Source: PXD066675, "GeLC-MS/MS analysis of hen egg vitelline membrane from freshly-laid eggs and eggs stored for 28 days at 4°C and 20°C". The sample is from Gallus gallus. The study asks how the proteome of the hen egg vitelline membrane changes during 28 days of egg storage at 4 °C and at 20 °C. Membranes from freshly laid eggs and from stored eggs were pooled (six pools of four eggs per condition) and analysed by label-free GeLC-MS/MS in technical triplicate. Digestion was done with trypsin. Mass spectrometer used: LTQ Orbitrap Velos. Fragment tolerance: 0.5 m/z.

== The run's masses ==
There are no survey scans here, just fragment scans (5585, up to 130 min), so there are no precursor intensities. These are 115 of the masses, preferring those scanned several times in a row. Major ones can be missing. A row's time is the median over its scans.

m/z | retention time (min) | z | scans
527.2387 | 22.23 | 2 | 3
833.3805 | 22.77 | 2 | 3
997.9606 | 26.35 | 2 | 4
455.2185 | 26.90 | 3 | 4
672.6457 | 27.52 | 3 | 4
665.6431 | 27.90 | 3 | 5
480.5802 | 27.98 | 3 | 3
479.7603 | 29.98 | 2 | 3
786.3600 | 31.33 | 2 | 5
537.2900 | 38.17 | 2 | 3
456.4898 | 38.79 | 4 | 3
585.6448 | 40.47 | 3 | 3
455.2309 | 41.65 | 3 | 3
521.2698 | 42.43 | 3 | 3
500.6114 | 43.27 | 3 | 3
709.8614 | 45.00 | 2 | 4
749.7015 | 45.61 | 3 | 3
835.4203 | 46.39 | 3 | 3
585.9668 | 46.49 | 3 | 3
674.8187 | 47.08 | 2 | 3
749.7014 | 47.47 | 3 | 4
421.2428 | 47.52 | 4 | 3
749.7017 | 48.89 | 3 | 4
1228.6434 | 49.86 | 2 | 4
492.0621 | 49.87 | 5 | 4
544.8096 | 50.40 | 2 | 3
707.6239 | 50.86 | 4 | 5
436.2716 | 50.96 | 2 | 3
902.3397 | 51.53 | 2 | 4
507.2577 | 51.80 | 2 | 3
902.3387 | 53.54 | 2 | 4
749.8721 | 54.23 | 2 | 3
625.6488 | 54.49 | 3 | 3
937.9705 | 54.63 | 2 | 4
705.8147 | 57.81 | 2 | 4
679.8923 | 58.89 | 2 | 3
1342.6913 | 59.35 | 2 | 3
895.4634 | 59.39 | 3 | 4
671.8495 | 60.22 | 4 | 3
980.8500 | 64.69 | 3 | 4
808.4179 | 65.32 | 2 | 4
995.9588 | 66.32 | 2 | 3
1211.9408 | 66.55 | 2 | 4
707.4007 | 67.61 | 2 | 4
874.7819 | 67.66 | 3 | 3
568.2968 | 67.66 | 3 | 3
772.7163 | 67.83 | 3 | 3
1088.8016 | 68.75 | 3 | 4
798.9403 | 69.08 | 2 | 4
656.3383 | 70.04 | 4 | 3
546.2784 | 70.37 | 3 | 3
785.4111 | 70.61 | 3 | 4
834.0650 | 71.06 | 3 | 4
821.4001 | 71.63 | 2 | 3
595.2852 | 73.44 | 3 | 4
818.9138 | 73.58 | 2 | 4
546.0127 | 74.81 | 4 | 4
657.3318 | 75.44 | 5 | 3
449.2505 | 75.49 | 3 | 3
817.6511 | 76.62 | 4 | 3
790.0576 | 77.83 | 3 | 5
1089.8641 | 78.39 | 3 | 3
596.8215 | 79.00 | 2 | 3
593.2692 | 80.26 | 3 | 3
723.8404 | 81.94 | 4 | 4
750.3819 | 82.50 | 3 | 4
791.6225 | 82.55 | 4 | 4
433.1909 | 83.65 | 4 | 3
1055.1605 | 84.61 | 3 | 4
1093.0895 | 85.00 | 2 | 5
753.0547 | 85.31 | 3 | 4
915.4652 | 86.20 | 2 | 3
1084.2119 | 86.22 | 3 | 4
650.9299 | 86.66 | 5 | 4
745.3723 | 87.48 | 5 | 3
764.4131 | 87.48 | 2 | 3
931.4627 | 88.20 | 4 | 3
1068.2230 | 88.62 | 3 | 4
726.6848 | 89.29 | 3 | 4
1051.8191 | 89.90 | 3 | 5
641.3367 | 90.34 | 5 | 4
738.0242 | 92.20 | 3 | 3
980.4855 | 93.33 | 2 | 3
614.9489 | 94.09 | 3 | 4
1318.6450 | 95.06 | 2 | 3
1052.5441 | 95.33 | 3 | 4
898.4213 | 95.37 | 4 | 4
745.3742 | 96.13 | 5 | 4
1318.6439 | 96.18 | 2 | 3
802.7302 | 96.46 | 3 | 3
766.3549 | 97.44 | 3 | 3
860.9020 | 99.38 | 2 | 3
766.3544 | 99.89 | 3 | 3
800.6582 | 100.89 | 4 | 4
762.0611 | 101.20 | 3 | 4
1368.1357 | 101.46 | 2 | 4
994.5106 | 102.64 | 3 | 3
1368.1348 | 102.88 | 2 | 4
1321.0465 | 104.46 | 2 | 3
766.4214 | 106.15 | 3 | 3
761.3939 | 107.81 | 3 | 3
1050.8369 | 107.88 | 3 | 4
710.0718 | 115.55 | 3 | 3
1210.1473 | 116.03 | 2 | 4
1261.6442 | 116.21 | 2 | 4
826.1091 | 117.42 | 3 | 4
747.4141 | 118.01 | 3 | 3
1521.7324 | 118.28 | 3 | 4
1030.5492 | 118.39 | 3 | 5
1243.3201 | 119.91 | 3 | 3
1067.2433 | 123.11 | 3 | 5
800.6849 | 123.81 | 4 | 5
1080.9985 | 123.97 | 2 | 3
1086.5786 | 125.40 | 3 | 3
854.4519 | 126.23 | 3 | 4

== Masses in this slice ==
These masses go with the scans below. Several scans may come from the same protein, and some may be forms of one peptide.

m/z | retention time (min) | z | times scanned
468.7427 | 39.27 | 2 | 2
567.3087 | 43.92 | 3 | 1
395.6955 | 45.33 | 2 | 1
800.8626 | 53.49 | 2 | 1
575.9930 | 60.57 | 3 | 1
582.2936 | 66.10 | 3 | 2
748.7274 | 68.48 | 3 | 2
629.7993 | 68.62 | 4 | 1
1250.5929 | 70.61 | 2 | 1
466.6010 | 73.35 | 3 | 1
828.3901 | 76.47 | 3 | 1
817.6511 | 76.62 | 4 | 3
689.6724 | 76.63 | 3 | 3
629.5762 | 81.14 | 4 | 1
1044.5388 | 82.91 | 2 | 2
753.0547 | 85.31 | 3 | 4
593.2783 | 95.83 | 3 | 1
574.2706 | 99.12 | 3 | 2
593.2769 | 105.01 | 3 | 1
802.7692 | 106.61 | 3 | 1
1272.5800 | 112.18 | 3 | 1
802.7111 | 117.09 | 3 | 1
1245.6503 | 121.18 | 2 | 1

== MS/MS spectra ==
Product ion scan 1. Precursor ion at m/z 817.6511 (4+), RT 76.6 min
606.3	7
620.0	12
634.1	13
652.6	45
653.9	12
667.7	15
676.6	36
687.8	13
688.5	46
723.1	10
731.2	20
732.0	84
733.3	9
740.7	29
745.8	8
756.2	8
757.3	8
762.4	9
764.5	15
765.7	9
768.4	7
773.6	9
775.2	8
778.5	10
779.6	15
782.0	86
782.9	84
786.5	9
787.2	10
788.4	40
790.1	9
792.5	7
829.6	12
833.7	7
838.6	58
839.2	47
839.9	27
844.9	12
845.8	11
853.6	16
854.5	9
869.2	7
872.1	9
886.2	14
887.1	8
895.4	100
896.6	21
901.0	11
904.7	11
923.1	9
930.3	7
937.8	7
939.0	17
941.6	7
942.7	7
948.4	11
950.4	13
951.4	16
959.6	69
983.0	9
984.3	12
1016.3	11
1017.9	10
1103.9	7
Candidate: ADLHVDM[+15.9949]GPDGNLQLLTSAC[+57.0215]RPTVQAQSTR
Confidence: 0.25
Alternative assignments: ADLH[+15.9949]VDMGPDGNLQLLTSAC[+57.0215]RPTVQAQSTR, probability 0.10
The doubt is over which residue is modified.
Peak labels for the leading candidate: 620.0 b12^2 | 676.6 b13^2 | 782.0 y14^2 | 838.6 y15^2 | 853.6 b16^2 | 983.0 b19^2

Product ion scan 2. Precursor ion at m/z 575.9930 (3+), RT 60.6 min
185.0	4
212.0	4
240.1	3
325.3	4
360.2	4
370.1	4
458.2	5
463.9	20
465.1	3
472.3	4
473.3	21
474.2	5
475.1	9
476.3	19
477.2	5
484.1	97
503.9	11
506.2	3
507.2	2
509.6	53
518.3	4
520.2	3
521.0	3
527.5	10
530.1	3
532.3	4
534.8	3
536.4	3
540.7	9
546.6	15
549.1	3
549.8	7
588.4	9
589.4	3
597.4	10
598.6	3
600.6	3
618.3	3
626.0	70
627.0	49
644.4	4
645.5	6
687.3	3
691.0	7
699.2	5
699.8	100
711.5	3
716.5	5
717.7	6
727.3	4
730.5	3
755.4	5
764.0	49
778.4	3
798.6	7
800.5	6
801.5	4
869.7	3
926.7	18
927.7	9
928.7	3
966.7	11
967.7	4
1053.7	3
Candidate: AEKFPNIPLKDLGQR
Confidence: 0.99
Peak labels: 360.2 y3 | 458.2 b4-H2O | 463.9 y8^2 | 473.3 y4 | 474.2 y4+i | 476.3 b4 | 477.2 b4+i | 509.6 y13^3 | 588.4 y5 | 589.4 y5+i | 626.0 y11^2 | 687.3 b6 | 699.8 y12^2 | 716.5 y6 | 800.5 b7 | 801.5 b7+i | 926.7 y8 | 927.7 y8+i

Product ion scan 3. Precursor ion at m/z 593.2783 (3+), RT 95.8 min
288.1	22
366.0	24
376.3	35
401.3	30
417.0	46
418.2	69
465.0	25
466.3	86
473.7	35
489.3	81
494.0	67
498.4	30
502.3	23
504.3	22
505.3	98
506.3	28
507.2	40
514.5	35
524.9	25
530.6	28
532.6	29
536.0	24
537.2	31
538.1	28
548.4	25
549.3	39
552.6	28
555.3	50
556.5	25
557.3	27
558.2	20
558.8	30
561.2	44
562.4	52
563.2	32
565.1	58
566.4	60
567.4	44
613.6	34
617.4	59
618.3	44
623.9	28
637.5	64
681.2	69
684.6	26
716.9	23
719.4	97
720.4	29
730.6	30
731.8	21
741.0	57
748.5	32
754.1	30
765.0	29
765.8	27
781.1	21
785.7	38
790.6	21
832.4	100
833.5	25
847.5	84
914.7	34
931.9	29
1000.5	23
Candidate: [+57.0215]-C[+57.0215]SDEAVLVGDGLSWGR
Confidence: 0.35
Alternative assignments: C[+57.0215]SD[+57.0215]EAVLVGDGLSWGR, probability 0.20; C[+57.0215]SDE[+57.0215]AVLVGDGLSWGR, probability 0.15
The doubt is over which residue is modified.
Peak labels for the leading candidate: 401.3 y3-NH3 | 418.2 y3 | 465.0 y9-H2O^2 | 466.3 b8^2 | 473.7 y9^2 | 505.3 y4 | 506.3 y4+i | 530.6 y10^2 | 549.3 b4 | 552.6 b10^2 | 637.5 b12^2 | 681.2 b13^2 | 719.4 b6 | 720.4 b6+i | 765.0 b14-H2O^2 | 781.1 y15^2 | 790.6 y7 | 832.4 b7 | 833.5 b7+i | 847.5 y8

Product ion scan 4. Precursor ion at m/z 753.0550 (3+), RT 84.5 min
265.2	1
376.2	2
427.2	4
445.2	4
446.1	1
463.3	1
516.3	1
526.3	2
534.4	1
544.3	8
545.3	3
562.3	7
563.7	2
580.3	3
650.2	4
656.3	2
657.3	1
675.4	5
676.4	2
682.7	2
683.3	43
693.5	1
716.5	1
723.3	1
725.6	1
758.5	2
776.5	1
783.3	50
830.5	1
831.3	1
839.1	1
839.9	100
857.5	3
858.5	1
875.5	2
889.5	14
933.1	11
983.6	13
Candidate: EYTSVITVPNGGHWGKWGIR
Confidence: 0.90
Peak labels: 376.2 b3-H2O | 562.3 b5-H2O | 580.3 b5 | 675.4 b6-H2O | 676.4 b6-H2O+i | 683.3 y12^2 | 783.3 y14^2 | 839.9 y15^2 | 889.5 y16^2

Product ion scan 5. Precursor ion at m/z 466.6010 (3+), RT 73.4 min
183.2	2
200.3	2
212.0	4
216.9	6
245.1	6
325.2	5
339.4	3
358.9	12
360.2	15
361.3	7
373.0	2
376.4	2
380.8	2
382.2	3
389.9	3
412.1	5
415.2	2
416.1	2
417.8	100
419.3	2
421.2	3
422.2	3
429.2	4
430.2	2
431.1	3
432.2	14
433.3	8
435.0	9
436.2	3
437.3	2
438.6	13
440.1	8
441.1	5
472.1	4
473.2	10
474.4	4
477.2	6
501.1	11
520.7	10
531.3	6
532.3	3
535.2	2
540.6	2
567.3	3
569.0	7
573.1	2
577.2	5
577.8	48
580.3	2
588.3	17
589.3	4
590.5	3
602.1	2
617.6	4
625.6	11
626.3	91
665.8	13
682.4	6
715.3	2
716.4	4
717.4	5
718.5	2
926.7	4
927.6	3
Relative to scan 2, the neutral mass is about 328.18 Da lighter. Shared peaks include scan 2's y3, y4, y5, y6, y8 and y11^2.
Candidate: FPNIPLKDLGQR
Confidence: 0.99
Peak labels: 245.1 b2 | 358.9 y6^2 | 360.2 y3 | 417.8 y11^3 | 473.2 y4 | 474.4 y4+i | 520.7 y9^2 | 577.8 y10^2 | 588.3 y5 | 589.3 y5+i | 626.3 y11^2 | 682.4 b6 | 716.4 y6 | 926.7 y8 | 927.6 y8+i

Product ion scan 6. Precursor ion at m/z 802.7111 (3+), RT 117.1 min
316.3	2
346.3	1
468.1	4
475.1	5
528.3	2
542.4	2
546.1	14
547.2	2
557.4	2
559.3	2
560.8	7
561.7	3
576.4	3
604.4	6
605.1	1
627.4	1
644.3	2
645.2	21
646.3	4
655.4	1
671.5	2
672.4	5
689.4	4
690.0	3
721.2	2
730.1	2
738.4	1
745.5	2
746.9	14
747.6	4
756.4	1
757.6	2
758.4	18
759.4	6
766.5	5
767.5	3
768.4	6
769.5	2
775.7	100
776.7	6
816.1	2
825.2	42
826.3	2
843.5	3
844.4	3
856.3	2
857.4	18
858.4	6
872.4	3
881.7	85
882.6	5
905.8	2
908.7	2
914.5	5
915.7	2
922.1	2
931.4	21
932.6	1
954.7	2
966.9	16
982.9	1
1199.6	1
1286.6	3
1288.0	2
Candidate: C[+39.9949]SDEAVLVGDGLSWGRFGPWSK
Confidence: 0.70
Peak labels: 475.1 b4 | 546.1 b5 | 547.2 b5+i | 560.8 y9^2 | 604.4 y10^2 | 645.2 b6 | 646.3 b6+i | 689.4 y12^2 | 746.9 y13^2 | 758.4 b7 | 759.4 b7+i | 766.5 y14-H2O^2 | 775.7 y14^2 | 825.2 y15^2 | 843.5 b16^2 | 857.4 b8 | 858.4 b8+i | 881.7 y16^2 | 914.5 b9 | 931.4 y17^2 | 966.9 y18^2 | 1199.6 b12 | 1286.6 b13

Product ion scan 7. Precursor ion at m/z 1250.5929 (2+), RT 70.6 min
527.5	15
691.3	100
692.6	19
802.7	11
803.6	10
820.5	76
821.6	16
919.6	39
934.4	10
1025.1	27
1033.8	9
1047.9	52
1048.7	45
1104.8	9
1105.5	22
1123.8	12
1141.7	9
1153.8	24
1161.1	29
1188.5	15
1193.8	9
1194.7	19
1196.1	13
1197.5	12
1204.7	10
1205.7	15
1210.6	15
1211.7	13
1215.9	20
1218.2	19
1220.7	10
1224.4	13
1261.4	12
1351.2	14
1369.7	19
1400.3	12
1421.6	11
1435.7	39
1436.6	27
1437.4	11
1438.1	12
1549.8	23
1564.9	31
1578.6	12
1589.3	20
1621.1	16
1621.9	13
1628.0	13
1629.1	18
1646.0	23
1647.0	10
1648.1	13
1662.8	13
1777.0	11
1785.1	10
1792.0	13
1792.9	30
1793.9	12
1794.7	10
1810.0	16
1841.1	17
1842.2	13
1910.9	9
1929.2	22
Candidate: QFC[+57.0215]HSGYANGFALKVEPSQFGR
Confidence: 0.90
Peak labels: 691.3 y6 | 820.5 y7 | 821.6 y7+i | 919.6 y8 | 934.4 b8-NH3 | 1047.9 y9 | 1105.5 b10-NH3 | 1435.7 y13 | 1436.6 y13+i | 1549.8 y14 | 1564.9 b14-NH3 | 1621.1 y15 | 1662.8 b15-H2O | 1792.0 b16-H2O | 1792.9 b16-NH3 | 1793.9 b16-NH3+i | 1810.0 b16 | 1841.1 y17 | 1842.2 y17+i

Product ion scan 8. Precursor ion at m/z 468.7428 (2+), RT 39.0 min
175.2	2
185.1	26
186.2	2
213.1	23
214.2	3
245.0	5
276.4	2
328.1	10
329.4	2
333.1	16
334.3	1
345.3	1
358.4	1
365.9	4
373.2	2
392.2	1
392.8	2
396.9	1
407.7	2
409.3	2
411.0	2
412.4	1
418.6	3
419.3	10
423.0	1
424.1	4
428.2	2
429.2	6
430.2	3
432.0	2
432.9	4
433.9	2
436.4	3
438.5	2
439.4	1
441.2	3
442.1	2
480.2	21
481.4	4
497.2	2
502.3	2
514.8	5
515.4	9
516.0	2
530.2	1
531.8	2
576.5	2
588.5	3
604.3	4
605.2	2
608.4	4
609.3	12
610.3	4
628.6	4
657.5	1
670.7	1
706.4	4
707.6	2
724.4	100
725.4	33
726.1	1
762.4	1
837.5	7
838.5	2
Candidate: VLDEFGTR
Confidence: 0.99
Peak labels: 185.1 a2 | 213.1 b2 | 328.1 b3 | 333.1 y3 | 419.3 y7^2 | 480.2 y4 | 481.4 y4+i | 604.3 b5 | 609.3 y5 | 610.3 y5+i | 706.4 y6-H2O | 724.4 y6 | 725.4 y6+i | 837.5 y7 | 838.5 y7+i

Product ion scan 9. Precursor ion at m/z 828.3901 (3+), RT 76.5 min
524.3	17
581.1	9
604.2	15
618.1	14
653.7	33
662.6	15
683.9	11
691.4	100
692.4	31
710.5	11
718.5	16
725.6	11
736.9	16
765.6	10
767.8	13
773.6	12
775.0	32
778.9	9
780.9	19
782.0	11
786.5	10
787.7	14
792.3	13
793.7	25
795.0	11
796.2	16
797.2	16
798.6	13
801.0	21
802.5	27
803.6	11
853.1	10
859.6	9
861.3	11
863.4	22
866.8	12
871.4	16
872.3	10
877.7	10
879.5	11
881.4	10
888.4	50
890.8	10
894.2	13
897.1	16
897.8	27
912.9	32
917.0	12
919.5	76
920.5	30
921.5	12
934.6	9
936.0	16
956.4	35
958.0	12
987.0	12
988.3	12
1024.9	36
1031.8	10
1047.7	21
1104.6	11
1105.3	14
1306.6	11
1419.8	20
Compared with scan 7, this peptide measures about 17.02 Da lighter. Shared peaks include scan 7's y6, y8 and y9.
Candidate: [-17.0265]-QFC[+57.0215]HSGYANGFALKVEPSQFGR
Confidence: 0.90
Peak labels: 581.1 y10^2 | 662.6 b12^2 | 691.4 y6 | 692.4 y6+i | 718.5 y13^2 | 863.4 b7 | 897.1 b16^2 | 919.5 y8 | 920.5 y8+i | 934.6 b8 | 1047.7 y9

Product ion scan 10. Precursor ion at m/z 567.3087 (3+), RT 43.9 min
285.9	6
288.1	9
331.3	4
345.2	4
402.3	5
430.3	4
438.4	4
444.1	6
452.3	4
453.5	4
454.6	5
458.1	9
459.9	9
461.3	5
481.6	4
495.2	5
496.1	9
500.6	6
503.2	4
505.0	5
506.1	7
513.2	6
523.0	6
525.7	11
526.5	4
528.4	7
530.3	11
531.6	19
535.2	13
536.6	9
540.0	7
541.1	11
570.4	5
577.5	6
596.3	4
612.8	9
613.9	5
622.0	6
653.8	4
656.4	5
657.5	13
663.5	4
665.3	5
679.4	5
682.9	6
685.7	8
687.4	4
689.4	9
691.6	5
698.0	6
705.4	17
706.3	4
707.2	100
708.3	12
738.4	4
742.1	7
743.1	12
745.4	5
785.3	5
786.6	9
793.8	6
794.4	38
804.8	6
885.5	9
Candidate: IC[+71.0371]GLQTKVESPQGLR
Confidence: 0.75
Peak labels: 288.1 b2 or y2 | 458.1 b4 or b8^2 | 570.4 y5 | 612.8 y11-H2O^2 | 657.5 y6 | 687.4 b6 | 707.2 y13^2 or b13^2 | 786.6 y7 | 885.5 y8

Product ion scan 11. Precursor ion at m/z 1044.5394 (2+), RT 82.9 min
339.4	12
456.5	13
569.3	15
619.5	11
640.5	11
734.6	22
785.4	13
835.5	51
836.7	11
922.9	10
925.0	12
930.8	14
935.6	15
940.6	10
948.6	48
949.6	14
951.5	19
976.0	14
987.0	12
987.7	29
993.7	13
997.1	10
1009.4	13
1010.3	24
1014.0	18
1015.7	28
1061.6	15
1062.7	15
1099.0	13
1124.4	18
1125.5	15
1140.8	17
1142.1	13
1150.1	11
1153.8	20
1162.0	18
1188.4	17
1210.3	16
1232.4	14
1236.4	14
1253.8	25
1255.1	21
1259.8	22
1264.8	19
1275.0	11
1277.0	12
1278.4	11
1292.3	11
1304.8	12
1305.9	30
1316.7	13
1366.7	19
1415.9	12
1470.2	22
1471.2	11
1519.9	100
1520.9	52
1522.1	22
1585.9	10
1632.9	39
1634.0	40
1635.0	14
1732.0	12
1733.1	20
Candidate: DKIVISQNELLTDDDELK
Confidence: 0.99
Peak labels: 339.4 b3-H2O | 456.5 b4 | 569.3 b5 | 619.5 y5 | 734.6 y6 | 835.5 y7 | 948.6 y8 | 949.6 y8+i | 1061.6 y9 | 1140.8 b10 | 1253.8 b11 | 1304.8 y11 | 1415.9 y12-NH3 | 1519.9 y13 | 1520.9 y13+i | 1632.9 y14 | 1634.0 y14+i | 1732.0 y15

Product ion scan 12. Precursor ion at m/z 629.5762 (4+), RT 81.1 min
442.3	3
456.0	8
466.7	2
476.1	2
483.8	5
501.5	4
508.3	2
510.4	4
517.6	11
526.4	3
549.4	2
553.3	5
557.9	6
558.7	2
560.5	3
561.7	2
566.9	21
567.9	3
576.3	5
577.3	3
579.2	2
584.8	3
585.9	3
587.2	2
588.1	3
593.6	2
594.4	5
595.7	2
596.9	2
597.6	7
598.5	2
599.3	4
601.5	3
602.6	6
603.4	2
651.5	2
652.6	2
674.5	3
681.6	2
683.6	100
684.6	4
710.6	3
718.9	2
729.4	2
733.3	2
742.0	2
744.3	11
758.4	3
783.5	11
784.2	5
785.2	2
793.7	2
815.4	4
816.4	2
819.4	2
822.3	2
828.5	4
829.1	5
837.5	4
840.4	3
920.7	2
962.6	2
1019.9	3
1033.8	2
Candidate: TREYTSVITVPN[+0.9840]GGHWGKWGIR
Confidence: 0.75
Peak labels: 456.0 y12^3 | 566.9 b10-H2O^2 | 683.6 y12^2 | 783.5 y14^2 | 837.5 b7

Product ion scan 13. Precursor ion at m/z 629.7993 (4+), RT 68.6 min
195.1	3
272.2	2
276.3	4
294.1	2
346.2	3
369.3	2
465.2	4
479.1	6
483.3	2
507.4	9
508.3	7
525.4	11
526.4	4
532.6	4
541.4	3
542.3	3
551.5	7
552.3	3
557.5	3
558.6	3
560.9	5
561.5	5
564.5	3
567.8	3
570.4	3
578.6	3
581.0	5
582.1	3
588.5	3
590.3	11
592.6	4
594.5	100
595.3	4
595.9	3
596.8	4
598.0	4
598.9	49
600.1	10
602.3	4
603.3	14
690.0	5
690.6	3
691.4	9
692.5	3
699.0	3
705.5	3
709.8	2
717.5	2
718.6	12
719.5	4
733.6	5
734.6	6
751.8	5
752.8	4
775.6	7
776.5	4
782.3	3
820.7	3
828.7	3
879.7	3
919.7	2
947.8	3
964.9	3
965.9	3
Against scan 9, this peptide measures about 33.02 Da heavier. The peaks in common include that scan's y6, y8 and y13^2.
Candidate: QFC[+57.0215]H[+15.9949]SGYANGFALKVEPSQFGR
Confidence: 0.80
Peak labels: 276.3 b2 | 507.4 y4 | 594.5 y5 | 690.0 y12^2 | 691.4 y6 | 692.5 y6+i | 718.6 y13^2 | 919.7 y8

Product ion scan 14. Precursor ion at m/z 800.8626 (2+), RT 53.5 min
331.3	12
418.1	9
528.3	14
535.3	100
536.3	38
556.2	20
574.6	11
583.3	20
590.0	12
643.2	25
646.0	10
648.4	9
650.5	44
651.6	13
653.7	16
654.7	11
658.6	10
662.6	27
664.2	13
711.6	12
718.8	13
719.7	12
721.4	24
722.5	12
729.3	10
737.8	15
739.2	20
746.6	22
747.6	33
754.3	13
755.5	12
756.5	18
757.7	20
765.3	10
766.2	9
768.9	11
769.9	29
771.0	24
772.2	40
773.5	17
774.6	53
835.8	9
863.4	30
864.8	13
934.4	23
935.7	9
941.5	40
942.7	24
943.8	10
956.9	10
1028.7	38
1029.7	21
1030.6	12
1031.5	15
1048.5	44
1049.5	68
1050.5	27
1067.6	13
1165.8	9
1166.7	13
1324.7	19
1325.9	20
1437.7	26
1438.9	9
Compared with scan 7, the neutral mass is about 899.46 Da lighter. Shifted by that mass: that scan's y14 to 650.5 (y6 here), y15 to 721.4 (y7 here), y17 to 941.5 (y9 here).
Candidate: QFC[+57.0215]HSGYAN[+0.9840]GFALK
Confidence: 0.98
Peak labels: 331.3 y3 | 535.3 y5 | 536.3 y5+i | 556.2 b4-NH3 | 643.2 b5-NH3 | 650.5 y6 | 651.6 y6+i | 721.4 y7 | 722.5 y7+i | 863.4 b7-NH3 | 934.4 b8-NH3 | 941.5 y9 | 942.7 y9+i | 1028.7 y10 | 1029.7 y10+i | 1048.5 b9-H2O | 1049.5 b9-NH3 | 1050.5 b9-NH3+i | 1165.8 y11 | 1325.9 y12 | 1437.7 b13-NH3 | 1438.9 b13-NH3+i

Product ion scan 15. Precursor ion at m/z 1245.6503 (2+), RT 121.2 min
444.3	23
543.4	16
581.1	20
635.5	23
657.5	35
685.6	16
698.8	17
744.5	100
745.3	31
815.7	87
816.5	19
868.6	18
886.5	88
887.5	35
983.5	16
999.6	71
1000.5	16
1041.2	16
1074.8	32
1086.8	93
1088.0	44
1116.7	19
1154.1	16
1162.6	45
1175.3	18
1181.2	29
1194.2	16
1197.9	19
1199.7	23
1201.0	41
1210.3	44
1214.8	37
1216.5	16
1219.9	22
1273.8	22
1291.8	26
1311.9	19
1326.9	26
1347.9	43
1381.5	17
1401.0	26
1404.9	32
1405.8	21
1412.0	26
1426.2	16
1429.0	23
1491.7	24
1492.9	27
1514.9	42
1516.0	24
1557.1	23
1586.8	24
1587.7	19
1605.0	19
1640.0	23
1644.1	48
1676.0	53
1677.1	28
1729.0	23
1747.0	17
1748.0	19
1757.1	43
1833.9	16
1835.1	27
Candidate: MMISTAVIEDAELSLAASNVGLVR
Confidence: 0.99
Peak labels: 444.3 y4 | 543.4 y5 | 635.5 b6 | 657.5 y6 | 744.5 y7 | 745.3 y7+i | 815.7 y8 | 816.5 y8+i | 868.6 y9-H2O | 886.5 y9 | 887.5 y9+i | 999.6 y10 | 1000.5 y10+i | 1086.8 y11 | 1162.6 b11 | 1199.7 y12 | 1273.8 b12-H2O | 1291.8 b12 | 1311.9 y13-NH3 | 1404.9 b13 | 1405.8 b13+i | 1491.7 b14 | 1492.9 b14+i | 1514.9 y15 | 1516.0 y15+i | 1586.8 b15-H2O | 1587.7 b15-H2O+i | 1605.0 b15 | 1644.1 y16 | 1676.0 b16 | 1677.1 b16+i | 1729.0 b17-H2O | 1747.0 b17 | 1748.0 b17+i | 1757.1 y17 | 1833.9 b18

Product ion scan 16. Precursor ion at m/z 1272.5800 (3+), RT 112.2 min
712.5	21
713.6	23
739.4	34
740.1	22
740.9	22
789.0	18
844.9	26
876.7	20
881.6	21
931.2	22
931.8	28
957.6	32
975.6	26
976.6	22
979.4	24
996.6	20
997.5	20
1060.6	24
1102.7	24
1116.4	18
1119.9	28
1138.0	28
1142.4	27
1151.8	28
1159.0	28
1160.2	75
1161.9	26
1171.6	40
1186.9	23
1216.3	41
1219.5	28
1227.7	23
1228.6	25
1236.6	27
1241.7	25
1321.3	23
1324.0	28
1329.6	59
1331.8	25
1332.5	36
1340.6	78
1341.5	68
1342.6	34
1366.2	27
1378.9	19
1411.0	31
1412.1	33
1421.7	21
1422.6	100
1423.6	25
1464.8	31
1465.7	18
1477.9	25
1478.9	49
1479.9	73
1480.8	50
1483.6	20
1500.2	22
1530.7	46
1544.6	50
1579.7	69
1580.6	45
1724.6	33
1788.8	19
Candidate: QIEC[+57.0215]QAEDYPEISIEQVGQVVQC[+57.0215]DVHYGLVC[+57.0215]K with a sodium ion in place of a proton (+21.982 Da) (unlocalised)
Confidence: 0.40
Peak labels: 739.4 y6 | 789.0 y13^2 | 881.6 y15^2 | 931.2 y16^2 | 957.6 y8-H2O | 975.6 y8 | 979.4 b8-NH3 | 1116.4 y19^2 | 1142.4 b9-NH3 | 1216.3 y21^2 | 1219.5 b21^2 | 1329.6 y23^2 | 1411.0 y24^2 | 1412.1 b24-H2O^2 | 1477.9 y12 | 1579.7 y27^2

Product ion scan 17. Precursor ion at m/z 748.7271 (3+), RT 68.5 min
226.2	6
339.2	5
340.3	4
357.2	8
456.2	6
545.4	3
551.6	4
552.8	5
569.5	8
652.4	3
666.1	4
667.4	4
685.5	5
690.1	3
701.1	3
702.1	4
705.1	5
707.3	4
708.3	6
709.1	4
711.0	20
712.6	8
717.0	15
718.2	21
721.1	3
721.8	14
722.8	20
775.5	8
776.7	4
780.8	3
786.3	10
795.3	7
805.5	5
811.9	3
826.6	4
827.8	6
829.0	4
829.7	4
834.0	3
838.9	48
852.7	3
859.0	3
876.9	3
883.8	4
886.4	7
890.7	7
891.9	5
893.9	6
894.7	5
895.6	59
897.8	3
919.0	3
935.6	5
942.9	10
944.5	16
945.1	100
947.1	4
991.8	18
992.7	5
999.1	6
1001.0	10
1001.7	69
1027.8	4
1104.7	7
Compared with scan 11, the neutral mass is about 156.10 Da heavier. Shared peaks include scan 11's b5. Shifted by that mass: scan 11's y5 to 775.5 (y6 here), y7 to 991.8 (y8 here), y8 to 1104.7 (y9 here).
Candidate: DKIVISQNELLTDDDELKR
Confidence: 0.99
Peak labels: 357.2 b3 | 545.4 y4 | 551.6 b5-H2O | 569.5 b5 | 721.8 y12-H2O^2 | 775.5 y6 | 776.7 y6+i | 786.3 y13-H2O^2 | 944.5 y16^2 | 991.8 y8 | 992.7 y8+i | 1001.0 y17^2 | 1027.8 b9 | 1104.7 y9

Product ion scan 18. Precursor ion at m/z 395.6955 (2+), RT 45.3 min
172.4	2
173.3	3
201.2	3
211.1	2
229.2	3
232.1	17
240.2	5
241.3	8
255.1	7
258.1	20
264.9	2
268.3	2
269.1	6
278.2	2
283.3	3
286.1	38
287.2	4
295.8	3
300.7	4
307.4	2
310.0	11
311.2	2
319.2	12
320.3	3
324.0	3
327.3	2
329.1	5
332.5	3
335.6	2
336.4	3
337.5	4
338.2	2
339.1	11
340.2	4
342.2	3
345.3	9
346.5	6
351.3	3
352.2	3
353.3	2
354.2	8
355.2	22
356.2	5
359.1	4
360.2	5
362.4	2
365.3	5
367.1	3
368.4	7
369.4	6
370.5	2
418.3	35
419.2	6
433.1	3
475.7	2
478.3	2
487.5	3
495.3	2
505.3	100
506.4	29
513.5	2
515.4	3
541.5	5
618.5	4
Candidate: DGLSWGR
Confidence: 0.98
Peak labels: 232.1 y2 | 258.1 a3 | 286.1 b3 | 310.0 y5^2 | 355.2 b4-H2O | 356.2 b4-H2O+i | 418.3 y3 | 419.2 y3+i | 505.3 y4 | 506.4 y4+i

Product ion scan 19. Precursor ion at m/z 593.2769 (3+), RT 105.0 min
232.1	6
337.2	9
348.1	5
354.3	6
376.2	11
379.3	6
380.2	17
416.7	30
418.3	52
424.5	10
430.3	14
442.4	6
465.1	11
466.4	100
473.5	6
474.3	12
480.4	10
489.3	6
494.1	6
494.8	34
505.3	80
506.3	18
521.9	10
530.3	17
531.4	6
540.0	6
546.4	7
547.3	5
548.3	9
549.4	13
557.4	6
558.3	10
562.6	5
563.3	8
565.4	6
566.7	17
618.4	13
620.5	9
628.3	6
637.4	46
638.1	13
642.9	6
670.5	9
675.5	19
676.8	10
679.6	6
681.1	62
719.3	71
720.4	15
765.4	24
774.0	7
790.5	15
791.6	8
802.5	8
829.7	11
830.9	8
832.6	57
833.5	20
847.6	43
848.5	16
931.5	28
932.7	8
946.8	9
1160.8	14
Candidate: C[+57.0215]SD[+57.0215]EAVLVGDGLSWGR
Confidence: 0.40
Alternative assignments: C[+57.0215]SDE[+57.0215]AVLVGDGLSWGR, probability 0.25; [+57.0215]-C[+57.0215]SDEAVLVGDGLSWGR, probability 0.25
The doubt is over which residue is modified.
Peak labels for the leading candidate: 418.3 y3 | 424.5 y8^2 | 466.4 b8^2 | 494.8 b9^2 | 505.3 y4 | 506.3 y4+i | 530.3 y10^2 | 549.4 b4 | 618.4 y5 | 637.4 b12^2 | 675.5 y6 | 681.1 b13^2 | 719.3 b6 | 720.4 b6+i | 774.0 b14^2 | 790.5 y7 | 791.6 y7+i | 802.5 b15^2 | 832.6 b7 | 833.5 b7+i | 847.6 y8 | 848.5 y8+i | 931.5 b8 | 932.7 b8+i

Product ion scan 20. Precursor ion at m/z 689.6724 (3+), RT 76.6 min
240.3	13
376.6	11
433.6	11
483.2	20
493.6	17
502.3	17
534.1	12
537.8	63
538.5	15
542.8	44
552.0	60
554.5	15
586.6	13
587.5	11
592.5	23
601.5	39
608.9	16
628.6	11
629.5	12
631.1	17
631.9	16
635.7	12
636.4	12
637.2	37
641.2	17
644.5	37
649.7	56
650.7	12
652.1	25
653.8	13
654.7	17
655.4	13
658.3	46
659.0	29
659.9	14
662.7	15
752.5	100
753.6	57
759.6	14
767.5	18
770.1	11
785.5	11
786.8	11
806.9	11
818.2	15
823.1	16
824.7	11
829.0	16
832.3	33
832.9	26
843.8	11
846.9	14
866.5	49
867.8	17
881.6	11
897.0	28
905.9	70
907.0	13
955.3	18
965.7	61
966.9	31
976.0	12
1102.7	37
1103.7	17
Candidate: GTVFETC[+57.0215]HAVVNPTPFYK
Confidence: 0.99
Peak labels: 240.3 b3-H2O | 502.3 b9^2 | 552.0 b10^2 | 554.5 y4 | 592.5 b11-H2O^2 | 601.5 b11^2 | 637.2 y11^2 | 658.3 b12^2 | 752.5 y6 | 753.6 y6+i | 767.5 y13^2 or a7 | 832.3 y14^2 | 866.5 y7 | 955.3 y16^2 | 965.7 y8 | 966.9 y8+i | 1102.7 b10 | 1103.7 b10+i

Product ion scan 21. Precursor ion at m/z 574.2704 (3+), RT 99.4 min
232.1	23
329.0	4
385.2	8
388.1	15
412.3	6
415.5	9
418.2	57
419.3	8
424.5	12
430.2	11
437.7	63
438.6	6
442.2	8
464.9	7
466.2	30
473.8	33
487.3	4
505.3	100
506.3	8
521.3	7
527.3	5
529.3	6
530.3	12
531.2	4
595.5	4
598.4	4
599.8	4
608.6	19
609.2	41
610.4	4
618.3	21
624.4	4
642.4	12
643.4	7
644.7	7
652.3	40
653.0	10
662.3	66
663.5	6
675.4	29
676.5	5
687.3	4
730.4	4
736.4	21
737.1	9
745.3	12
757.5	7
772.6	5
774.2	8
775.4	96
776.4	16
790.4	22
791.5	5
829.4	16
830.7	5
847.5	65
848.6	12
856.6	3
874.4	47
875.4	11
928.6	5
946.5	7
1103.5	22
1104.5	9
Against scan 18, this peptide measures about 930.41 Da heavier. Recurring here: that scan's y2, y3 and y4.
Candidate: C[+57.0215]SDEAVLVGDGLSWGR
Confidence: 0.99
Peak labels: 232.1 y2 | 418.2 y3 | 419.3 y3+i | 424.5 y8^2 | 437.7 b8^2 | 466.2 b9^2 | 473.8 y9^2 | 487.3 y4-H2O | 505.3 y4 | 506.3 y4+i | 521.3 y10-H2O^2 | 530.3 y10^2 | 599.8 b12-H2O^2 | 609.2 b12^2 | 618.3 y5 | 652.3 b13^2 | 662.3 b6 | 663.5 b6+i | 675.4 y6 | 676.5 y6+i | 736.4 b14-H2O^2 | 745.3 b14^2 | 774.2 b15^2 | 775.4 b7 | 776.4 b7+i | 790.4 y7 | 791.5 y7+i | 829.4 y8-H2O | 847.5 y8 | 848.6 y8+i | 874.4 b8 | 875.4 b8+i | 946.5 y9 | 1103.5 b11 | 1104.5 b11+i

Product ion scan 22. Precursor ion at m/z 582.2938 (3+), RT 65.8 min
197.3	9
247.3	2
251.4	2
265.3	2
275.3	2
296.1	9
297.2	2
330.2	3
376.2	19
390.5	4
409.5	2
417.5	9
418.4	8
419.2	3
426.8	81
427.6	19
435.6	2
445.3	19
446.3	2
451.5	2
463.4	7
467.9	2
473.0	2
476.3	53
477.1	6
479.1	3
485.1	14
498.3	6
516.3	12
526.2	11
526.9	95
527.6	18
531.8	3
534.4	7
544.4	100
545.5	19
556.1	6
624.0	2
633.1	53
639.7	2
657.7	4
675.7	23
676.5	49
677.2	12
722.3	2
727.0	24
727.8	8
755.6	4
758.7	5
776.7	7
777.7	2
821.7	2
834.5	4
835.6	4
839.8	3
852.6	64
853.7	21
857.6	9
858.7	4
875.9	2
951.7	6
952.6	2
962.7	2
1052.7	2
Against scan 4, the neutral mass is about 512.28 Da lighter. Shifted by that mass, divided by the ion's charge: that scan's y12^2 to 426.8 (y8^2 here), y14^2 to 526.9 (y10^2 here), y16^2 to 633.1 (y12^2 here).
Candidate: EYTSVITVPNGGHWGK
Confidence: 0.99
Peak labels: 265.3 a2 | 275.3 b2-H2O | 376.2 b3-H2O | 390.5 y3 | 426.8 y8^2 | 463.4 b4-H2O | 476.3 y9^2 | 485.1 y14^3 | 526.9 y10^2 | 633.1 y12^2 | 676.5 y13^2 | 727.0 y14^2 | 755.6 y7 | 852.6 y8 | 853.7 y8+i | 951.7 y9 | 952.6 y9+i | 1052.7 y10

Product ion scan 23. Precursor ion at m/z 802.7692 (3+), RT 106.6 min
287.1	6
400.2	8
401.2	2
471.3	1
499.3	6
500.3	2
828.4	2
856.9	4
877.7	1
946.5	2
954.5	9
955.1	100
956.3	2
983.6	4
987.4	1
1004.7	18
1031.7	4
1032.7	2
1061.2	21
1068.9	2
Candidate: [+57.0215]-TQLVPVGPATLQLPFPSHYQR
Confidence: 0.35
Peak labels: 287.1 b2 | 400.2 b3 | 401.2 b3+i | 499.3 b4 | 500.3 b4+i | 828.4 y14^2 | 856.9 y15^2 | 954.5 y17^2 | 1031.7 y8 | 1032.7 y8+i

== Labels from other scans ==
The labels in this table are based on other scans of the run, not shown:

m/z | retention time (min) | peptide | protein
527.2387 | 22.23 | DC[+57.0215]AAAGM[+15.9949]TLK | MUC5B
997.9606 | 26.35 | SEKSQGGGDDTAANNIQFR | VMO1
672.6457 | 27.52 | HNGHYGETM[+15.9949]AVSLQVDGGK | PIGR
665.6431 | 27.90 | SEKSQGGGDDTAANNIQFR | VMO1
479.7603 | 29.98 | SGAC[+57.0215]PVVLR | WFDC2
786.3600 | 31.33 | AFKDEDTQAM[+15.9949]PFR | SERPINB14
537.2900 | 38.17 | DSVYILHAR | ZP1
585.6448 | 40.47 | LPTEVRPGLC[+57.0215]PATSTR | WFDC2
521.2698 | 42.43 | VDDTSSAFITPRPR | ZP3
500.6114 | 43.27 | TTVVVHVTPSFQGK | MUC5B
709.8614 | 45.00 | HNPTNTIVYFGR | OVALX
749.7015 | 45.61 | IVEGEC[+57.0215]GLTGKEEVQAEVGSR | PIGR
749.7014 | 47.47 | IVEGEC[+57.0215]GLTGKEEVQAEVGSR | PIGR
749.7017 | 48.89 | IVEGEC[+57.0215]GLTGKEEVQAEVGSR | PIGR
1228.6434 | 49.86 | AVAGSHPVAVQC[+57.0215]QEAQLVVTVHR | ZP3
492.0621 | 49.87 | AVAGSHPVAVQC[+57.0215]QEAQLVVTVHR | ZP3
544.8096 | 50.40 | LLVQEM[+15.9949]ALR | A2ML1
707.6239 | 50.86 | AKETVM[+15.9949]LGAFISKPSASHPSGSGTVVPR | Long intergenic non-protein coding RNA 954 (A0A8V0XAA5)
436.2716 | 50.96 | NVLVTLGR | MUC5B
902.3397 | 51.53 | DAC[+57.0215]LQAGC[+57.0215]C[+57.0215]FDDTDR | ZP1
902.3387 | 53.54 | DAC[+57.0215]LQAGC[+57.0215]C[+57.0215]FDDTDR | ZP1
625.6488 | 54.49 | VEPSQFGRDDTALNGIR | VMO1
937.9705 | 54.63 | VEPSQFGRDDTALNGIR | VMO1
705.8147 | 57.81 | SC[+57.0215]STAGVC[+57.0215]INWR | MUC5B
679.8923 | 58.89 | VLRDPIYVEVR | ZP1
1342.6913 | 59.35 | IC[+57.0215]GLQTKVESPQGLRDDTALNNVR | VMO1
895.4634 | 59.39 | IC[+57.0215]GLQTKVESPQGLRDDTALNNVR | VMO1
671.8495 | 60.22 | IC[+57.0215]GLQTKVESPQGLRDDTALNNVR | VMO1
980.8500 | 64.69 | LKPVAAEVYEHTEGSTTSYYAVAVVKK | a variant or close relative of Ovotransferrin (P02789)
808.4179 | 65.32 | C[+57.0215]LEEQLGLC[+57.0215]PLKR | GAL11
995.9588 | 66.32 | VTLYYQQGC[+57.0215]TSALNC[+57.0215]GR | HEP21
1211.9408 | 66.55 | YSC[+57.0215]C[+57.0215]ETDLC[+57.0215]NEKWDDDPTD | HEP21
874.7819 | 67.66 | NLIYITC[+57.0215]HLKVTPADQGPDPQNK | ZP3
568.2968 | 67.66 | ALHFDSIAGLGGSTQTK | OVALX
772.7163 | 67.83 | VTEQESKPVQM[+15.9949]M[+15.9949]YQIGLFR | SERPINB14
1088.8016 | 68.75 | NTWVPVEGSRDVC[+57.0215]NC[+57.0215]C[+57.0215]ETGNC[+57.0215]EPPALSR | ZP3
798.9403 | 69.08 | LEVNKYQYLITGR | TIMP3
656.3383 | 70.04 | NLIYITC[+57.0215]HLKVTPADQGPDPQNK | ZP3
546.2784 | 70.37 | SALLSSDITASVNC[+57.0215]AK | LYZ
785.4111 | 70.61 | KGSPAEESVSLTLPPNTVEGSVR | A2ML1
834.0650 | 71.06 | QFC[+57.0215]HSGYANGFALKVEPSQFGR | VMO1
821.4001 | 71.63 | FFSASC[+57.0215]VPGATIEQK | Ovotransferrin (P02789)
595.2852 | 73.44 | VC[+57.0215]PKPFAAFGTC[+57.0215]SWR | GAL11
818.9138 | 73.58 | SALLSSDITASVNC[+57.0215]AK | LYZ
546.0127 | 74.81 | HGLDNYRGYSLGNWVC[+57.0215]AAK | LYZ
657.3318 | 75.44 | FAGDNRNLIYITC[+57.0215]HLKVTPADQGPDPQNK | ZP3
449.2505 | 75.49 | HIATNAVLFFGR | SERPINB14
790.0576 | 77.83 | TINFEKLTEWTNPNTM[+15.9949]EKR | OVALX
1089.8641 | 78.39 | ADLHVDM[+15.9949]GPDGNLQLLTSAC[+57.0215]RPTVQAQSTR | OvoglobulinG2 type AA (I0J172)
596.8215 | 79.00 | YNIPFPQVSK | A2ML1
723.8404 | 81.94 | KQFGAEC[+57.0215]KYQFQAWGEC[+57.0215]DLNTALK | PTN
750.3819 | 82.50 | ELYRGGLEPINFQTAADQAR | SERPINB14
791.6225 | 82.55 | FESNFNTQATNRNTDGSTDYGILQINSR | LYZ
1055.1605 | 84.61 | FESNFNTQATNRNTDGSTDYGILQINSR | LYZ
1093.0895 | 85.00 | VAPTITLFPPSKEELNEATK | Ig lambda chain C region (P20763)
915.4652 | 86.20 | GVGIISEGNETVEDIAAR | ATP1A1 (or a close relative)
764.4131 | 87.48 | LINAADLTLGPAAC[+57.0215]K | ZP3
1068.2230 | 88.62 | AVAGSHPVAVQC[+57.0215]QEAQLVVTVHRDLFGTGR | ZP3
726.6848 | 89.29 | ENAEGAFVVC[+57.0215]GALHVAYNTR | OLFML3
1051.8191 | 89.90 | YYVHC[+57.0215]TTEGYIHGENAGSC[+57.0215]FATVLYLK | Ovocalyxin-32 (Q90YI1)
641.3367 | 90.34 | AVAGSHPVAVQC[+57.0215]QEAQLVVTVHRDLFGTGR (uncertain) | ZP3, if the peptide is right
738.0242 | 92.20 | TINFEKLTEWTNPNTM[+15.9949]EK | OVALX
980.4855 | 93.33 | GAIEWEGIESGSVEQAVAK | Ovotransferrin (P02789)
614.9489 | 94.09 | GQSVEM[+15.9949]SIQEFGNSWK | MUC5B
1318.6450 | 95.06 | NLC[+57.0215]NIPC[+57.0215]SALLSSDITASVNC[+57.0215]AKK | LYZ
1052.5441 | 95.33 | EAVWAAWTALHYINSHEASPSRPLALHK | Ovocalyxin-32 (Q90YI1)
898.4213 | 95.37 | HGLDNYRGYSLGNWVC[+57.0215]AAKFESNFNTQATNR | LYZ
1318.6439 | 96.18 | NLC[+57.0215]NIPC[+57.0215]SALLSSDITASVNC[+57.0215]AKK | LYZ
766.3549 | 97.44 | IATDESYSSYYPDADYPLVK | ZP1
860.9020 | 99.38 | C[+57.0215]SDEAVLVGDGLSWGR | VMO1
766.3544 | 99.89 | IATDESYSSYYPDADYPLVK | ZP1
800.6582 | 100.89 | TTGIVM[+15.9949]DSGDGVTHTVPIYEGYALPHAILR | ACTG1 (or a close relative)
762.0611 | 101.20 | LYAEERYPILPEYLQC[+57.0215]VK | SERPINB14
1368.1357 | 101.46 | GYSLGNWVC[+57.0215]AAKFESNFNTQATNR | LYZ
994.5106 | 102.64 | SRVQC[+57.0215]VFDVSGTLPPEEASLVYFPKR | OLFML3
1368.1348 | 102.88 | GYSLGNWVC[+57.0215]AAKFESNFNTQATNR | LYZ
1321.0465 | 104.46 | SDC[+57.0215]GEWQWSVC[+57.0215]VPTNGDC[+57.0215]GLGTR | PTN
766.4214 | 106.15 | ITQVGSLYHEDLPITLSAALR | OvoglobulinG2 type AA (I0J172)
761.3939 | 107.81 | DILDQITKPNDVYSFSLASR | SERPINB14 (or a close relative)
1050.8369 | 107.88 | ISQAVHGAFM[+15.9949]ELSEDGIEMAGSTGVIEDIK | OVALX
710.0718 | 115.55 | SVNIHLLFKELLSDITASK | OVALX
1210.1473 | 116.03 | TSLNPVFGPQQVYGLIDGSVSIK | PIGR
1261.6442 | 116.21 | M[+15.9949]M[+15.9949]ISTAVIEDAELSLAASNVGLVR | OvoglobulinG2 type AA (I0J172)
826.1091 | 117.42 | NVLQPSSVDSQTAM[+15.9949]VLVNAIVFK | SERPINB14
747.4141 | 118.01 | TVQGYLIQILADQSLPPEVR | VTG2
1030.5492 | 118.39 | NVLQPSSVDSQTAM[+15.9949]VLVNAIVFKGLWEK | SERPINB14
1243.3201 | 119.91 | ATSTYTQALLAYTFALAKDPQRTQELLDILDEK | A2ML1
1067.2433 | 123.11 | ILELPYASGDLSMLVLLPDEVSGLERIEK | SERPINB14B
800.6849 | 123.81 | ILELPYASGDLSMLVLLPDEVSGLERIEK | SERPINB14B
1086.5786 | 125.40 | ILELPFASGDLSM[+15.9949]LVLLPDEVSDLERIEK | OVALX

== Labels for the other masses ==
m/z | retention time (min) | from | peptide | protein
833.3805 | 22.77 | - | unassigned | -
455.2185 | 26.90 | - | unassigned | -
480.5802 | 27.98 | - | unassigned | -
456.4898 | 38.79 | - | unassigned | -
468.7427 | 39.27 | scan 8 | VLDEFGTR | ZP1
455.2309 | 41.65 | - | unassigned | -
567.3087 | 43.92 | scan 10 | IC[+71.0371]GLQTKVESPQGLR (uncertain) | VMO1, if the peptide is right
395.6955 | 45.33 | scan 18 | DGLSWGR | VMO1
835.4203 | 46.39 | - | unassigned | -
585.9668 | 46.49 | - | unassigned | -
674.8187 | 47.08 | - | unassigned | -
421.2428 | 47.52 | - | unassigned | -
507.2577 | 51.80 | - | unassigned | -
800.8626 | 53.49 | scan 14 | QFC[+57.0215]HSGYAN[+0.9840]GFALK | VMO1
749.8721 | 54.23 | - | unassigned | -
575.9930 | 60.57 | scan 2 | AEKFPNIPLKDLGQR | MUC5ACL
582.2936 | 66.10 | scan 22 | EYTSVITVPNGGHWGK | VMO1
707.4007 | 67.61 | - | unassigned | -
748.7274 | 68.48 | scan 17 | DKIVISQNELLTDDDELKR | MUC6
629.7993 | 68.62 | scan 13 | QFC[+57.0215]H[+15.9949]SGYANGFALKVEPSQFGR (uncertain) | VMO1, if the peptide is right
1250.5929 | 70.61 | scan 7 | QFC[+57.0215]HSGYANGFALKVEPSQFGR | VMO1
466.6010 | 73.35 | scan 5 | FPNIPLKDLGQR | MUC5ACL
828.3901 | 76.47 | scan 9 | [-17.0265]-QFC[+57.0215]HSGYANGFALKVEPSQFGR | VMO1
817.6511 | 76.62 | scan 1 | ADLHVDM[+15.9949]GPDGNLQLLTSAC[+57.0215]RPTVQAQSTR (only a guess) | OvoglobulinG2 type AA (I0J172), if the peptide is right
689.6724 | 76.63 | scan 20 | GTVFETC[+57.0215]HAVVNPTPFYK | MUC6
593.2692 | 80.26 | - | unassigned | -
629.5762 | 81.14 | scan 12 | TREYTSVITVPN[+0.9840]GGHWGKWGIR (uncertain) | VMO1, if the peptide is right
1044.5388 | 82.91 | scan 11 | DKIVISQNELLTDDDELK | MUC6
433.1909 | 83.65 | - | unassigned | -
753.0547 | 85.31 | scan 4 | EYTSVITVPNGGHWGKWGIR | VMO1
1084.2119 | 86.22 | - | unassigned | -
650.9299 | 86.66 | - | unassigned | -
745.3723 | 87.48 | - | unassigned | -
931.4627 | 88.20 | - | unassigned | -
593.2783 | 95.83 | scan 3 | [+57.0215]-C[+57.0215]SDEAVLVGDGLSWGR (only a guess) | VMO1, if the peptide is right
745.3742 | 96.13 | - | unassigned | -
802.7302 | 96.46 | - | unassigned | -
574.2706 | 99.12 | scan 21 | C[+57.0215]SDEAVLVGDGLSWGR | VMO1
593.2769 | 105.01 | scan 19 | C[+57.0215]SD[+57.0215]EAVLVGDGLSWGR (site uncertain) | VMO1
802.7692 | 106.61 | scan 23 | [+57.0215]-TQLVPVGPATLQLPFPSHYQR (only a guess) | ZP1, if the peptide is right
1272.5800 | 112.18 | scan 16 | QIEC[+57.0215]QAEDYPEISIEQVGQVVQC[+57.0215]DVHYGLVC[+57.0215]K with a sodium ion in place of a proton (+21.982 Da) (unlocalised) (only a guess) | MUC5ACL, if the peptide is right
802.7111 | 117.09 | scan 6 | C[+39.9949]SDEAVLVGDGLSWGRFGPWSK (uncertain) | VMO1, if the peptide is right
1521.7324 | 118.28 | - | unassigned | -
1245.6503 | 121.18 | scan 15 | MMISTAVIEDAELSLAASNVGLVR | OvoglobulinG2 type AA (I0J172)
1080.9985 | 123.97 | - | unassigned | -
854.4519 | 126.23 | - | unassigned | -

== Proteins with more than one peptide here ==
- Scans 2 and 5: 2 peptides of VWFD domain-containing protein (MUC5ACL, A0A8V0ZNE4). These scans cover residues 1411-1425 of its 2139 residues. Scan 16 may belong here too.
- Scans 4, 7, 9, 14, 18, 19, 21 and 22: 6 peptides of Vitelline membrane outer layer protein 1 (VMO1, P41366). These scans cover residues 24-65 and 130-145 of its 183 residues. Scans 3, 6, 10, 12 and 13 may belong here too.
- Scans 11, 17 and 20: 3 peptides of Mucin-6 (MUC6, F1NBL0). These scans cover residues 416-434 and 554-571 of its 1185 residues.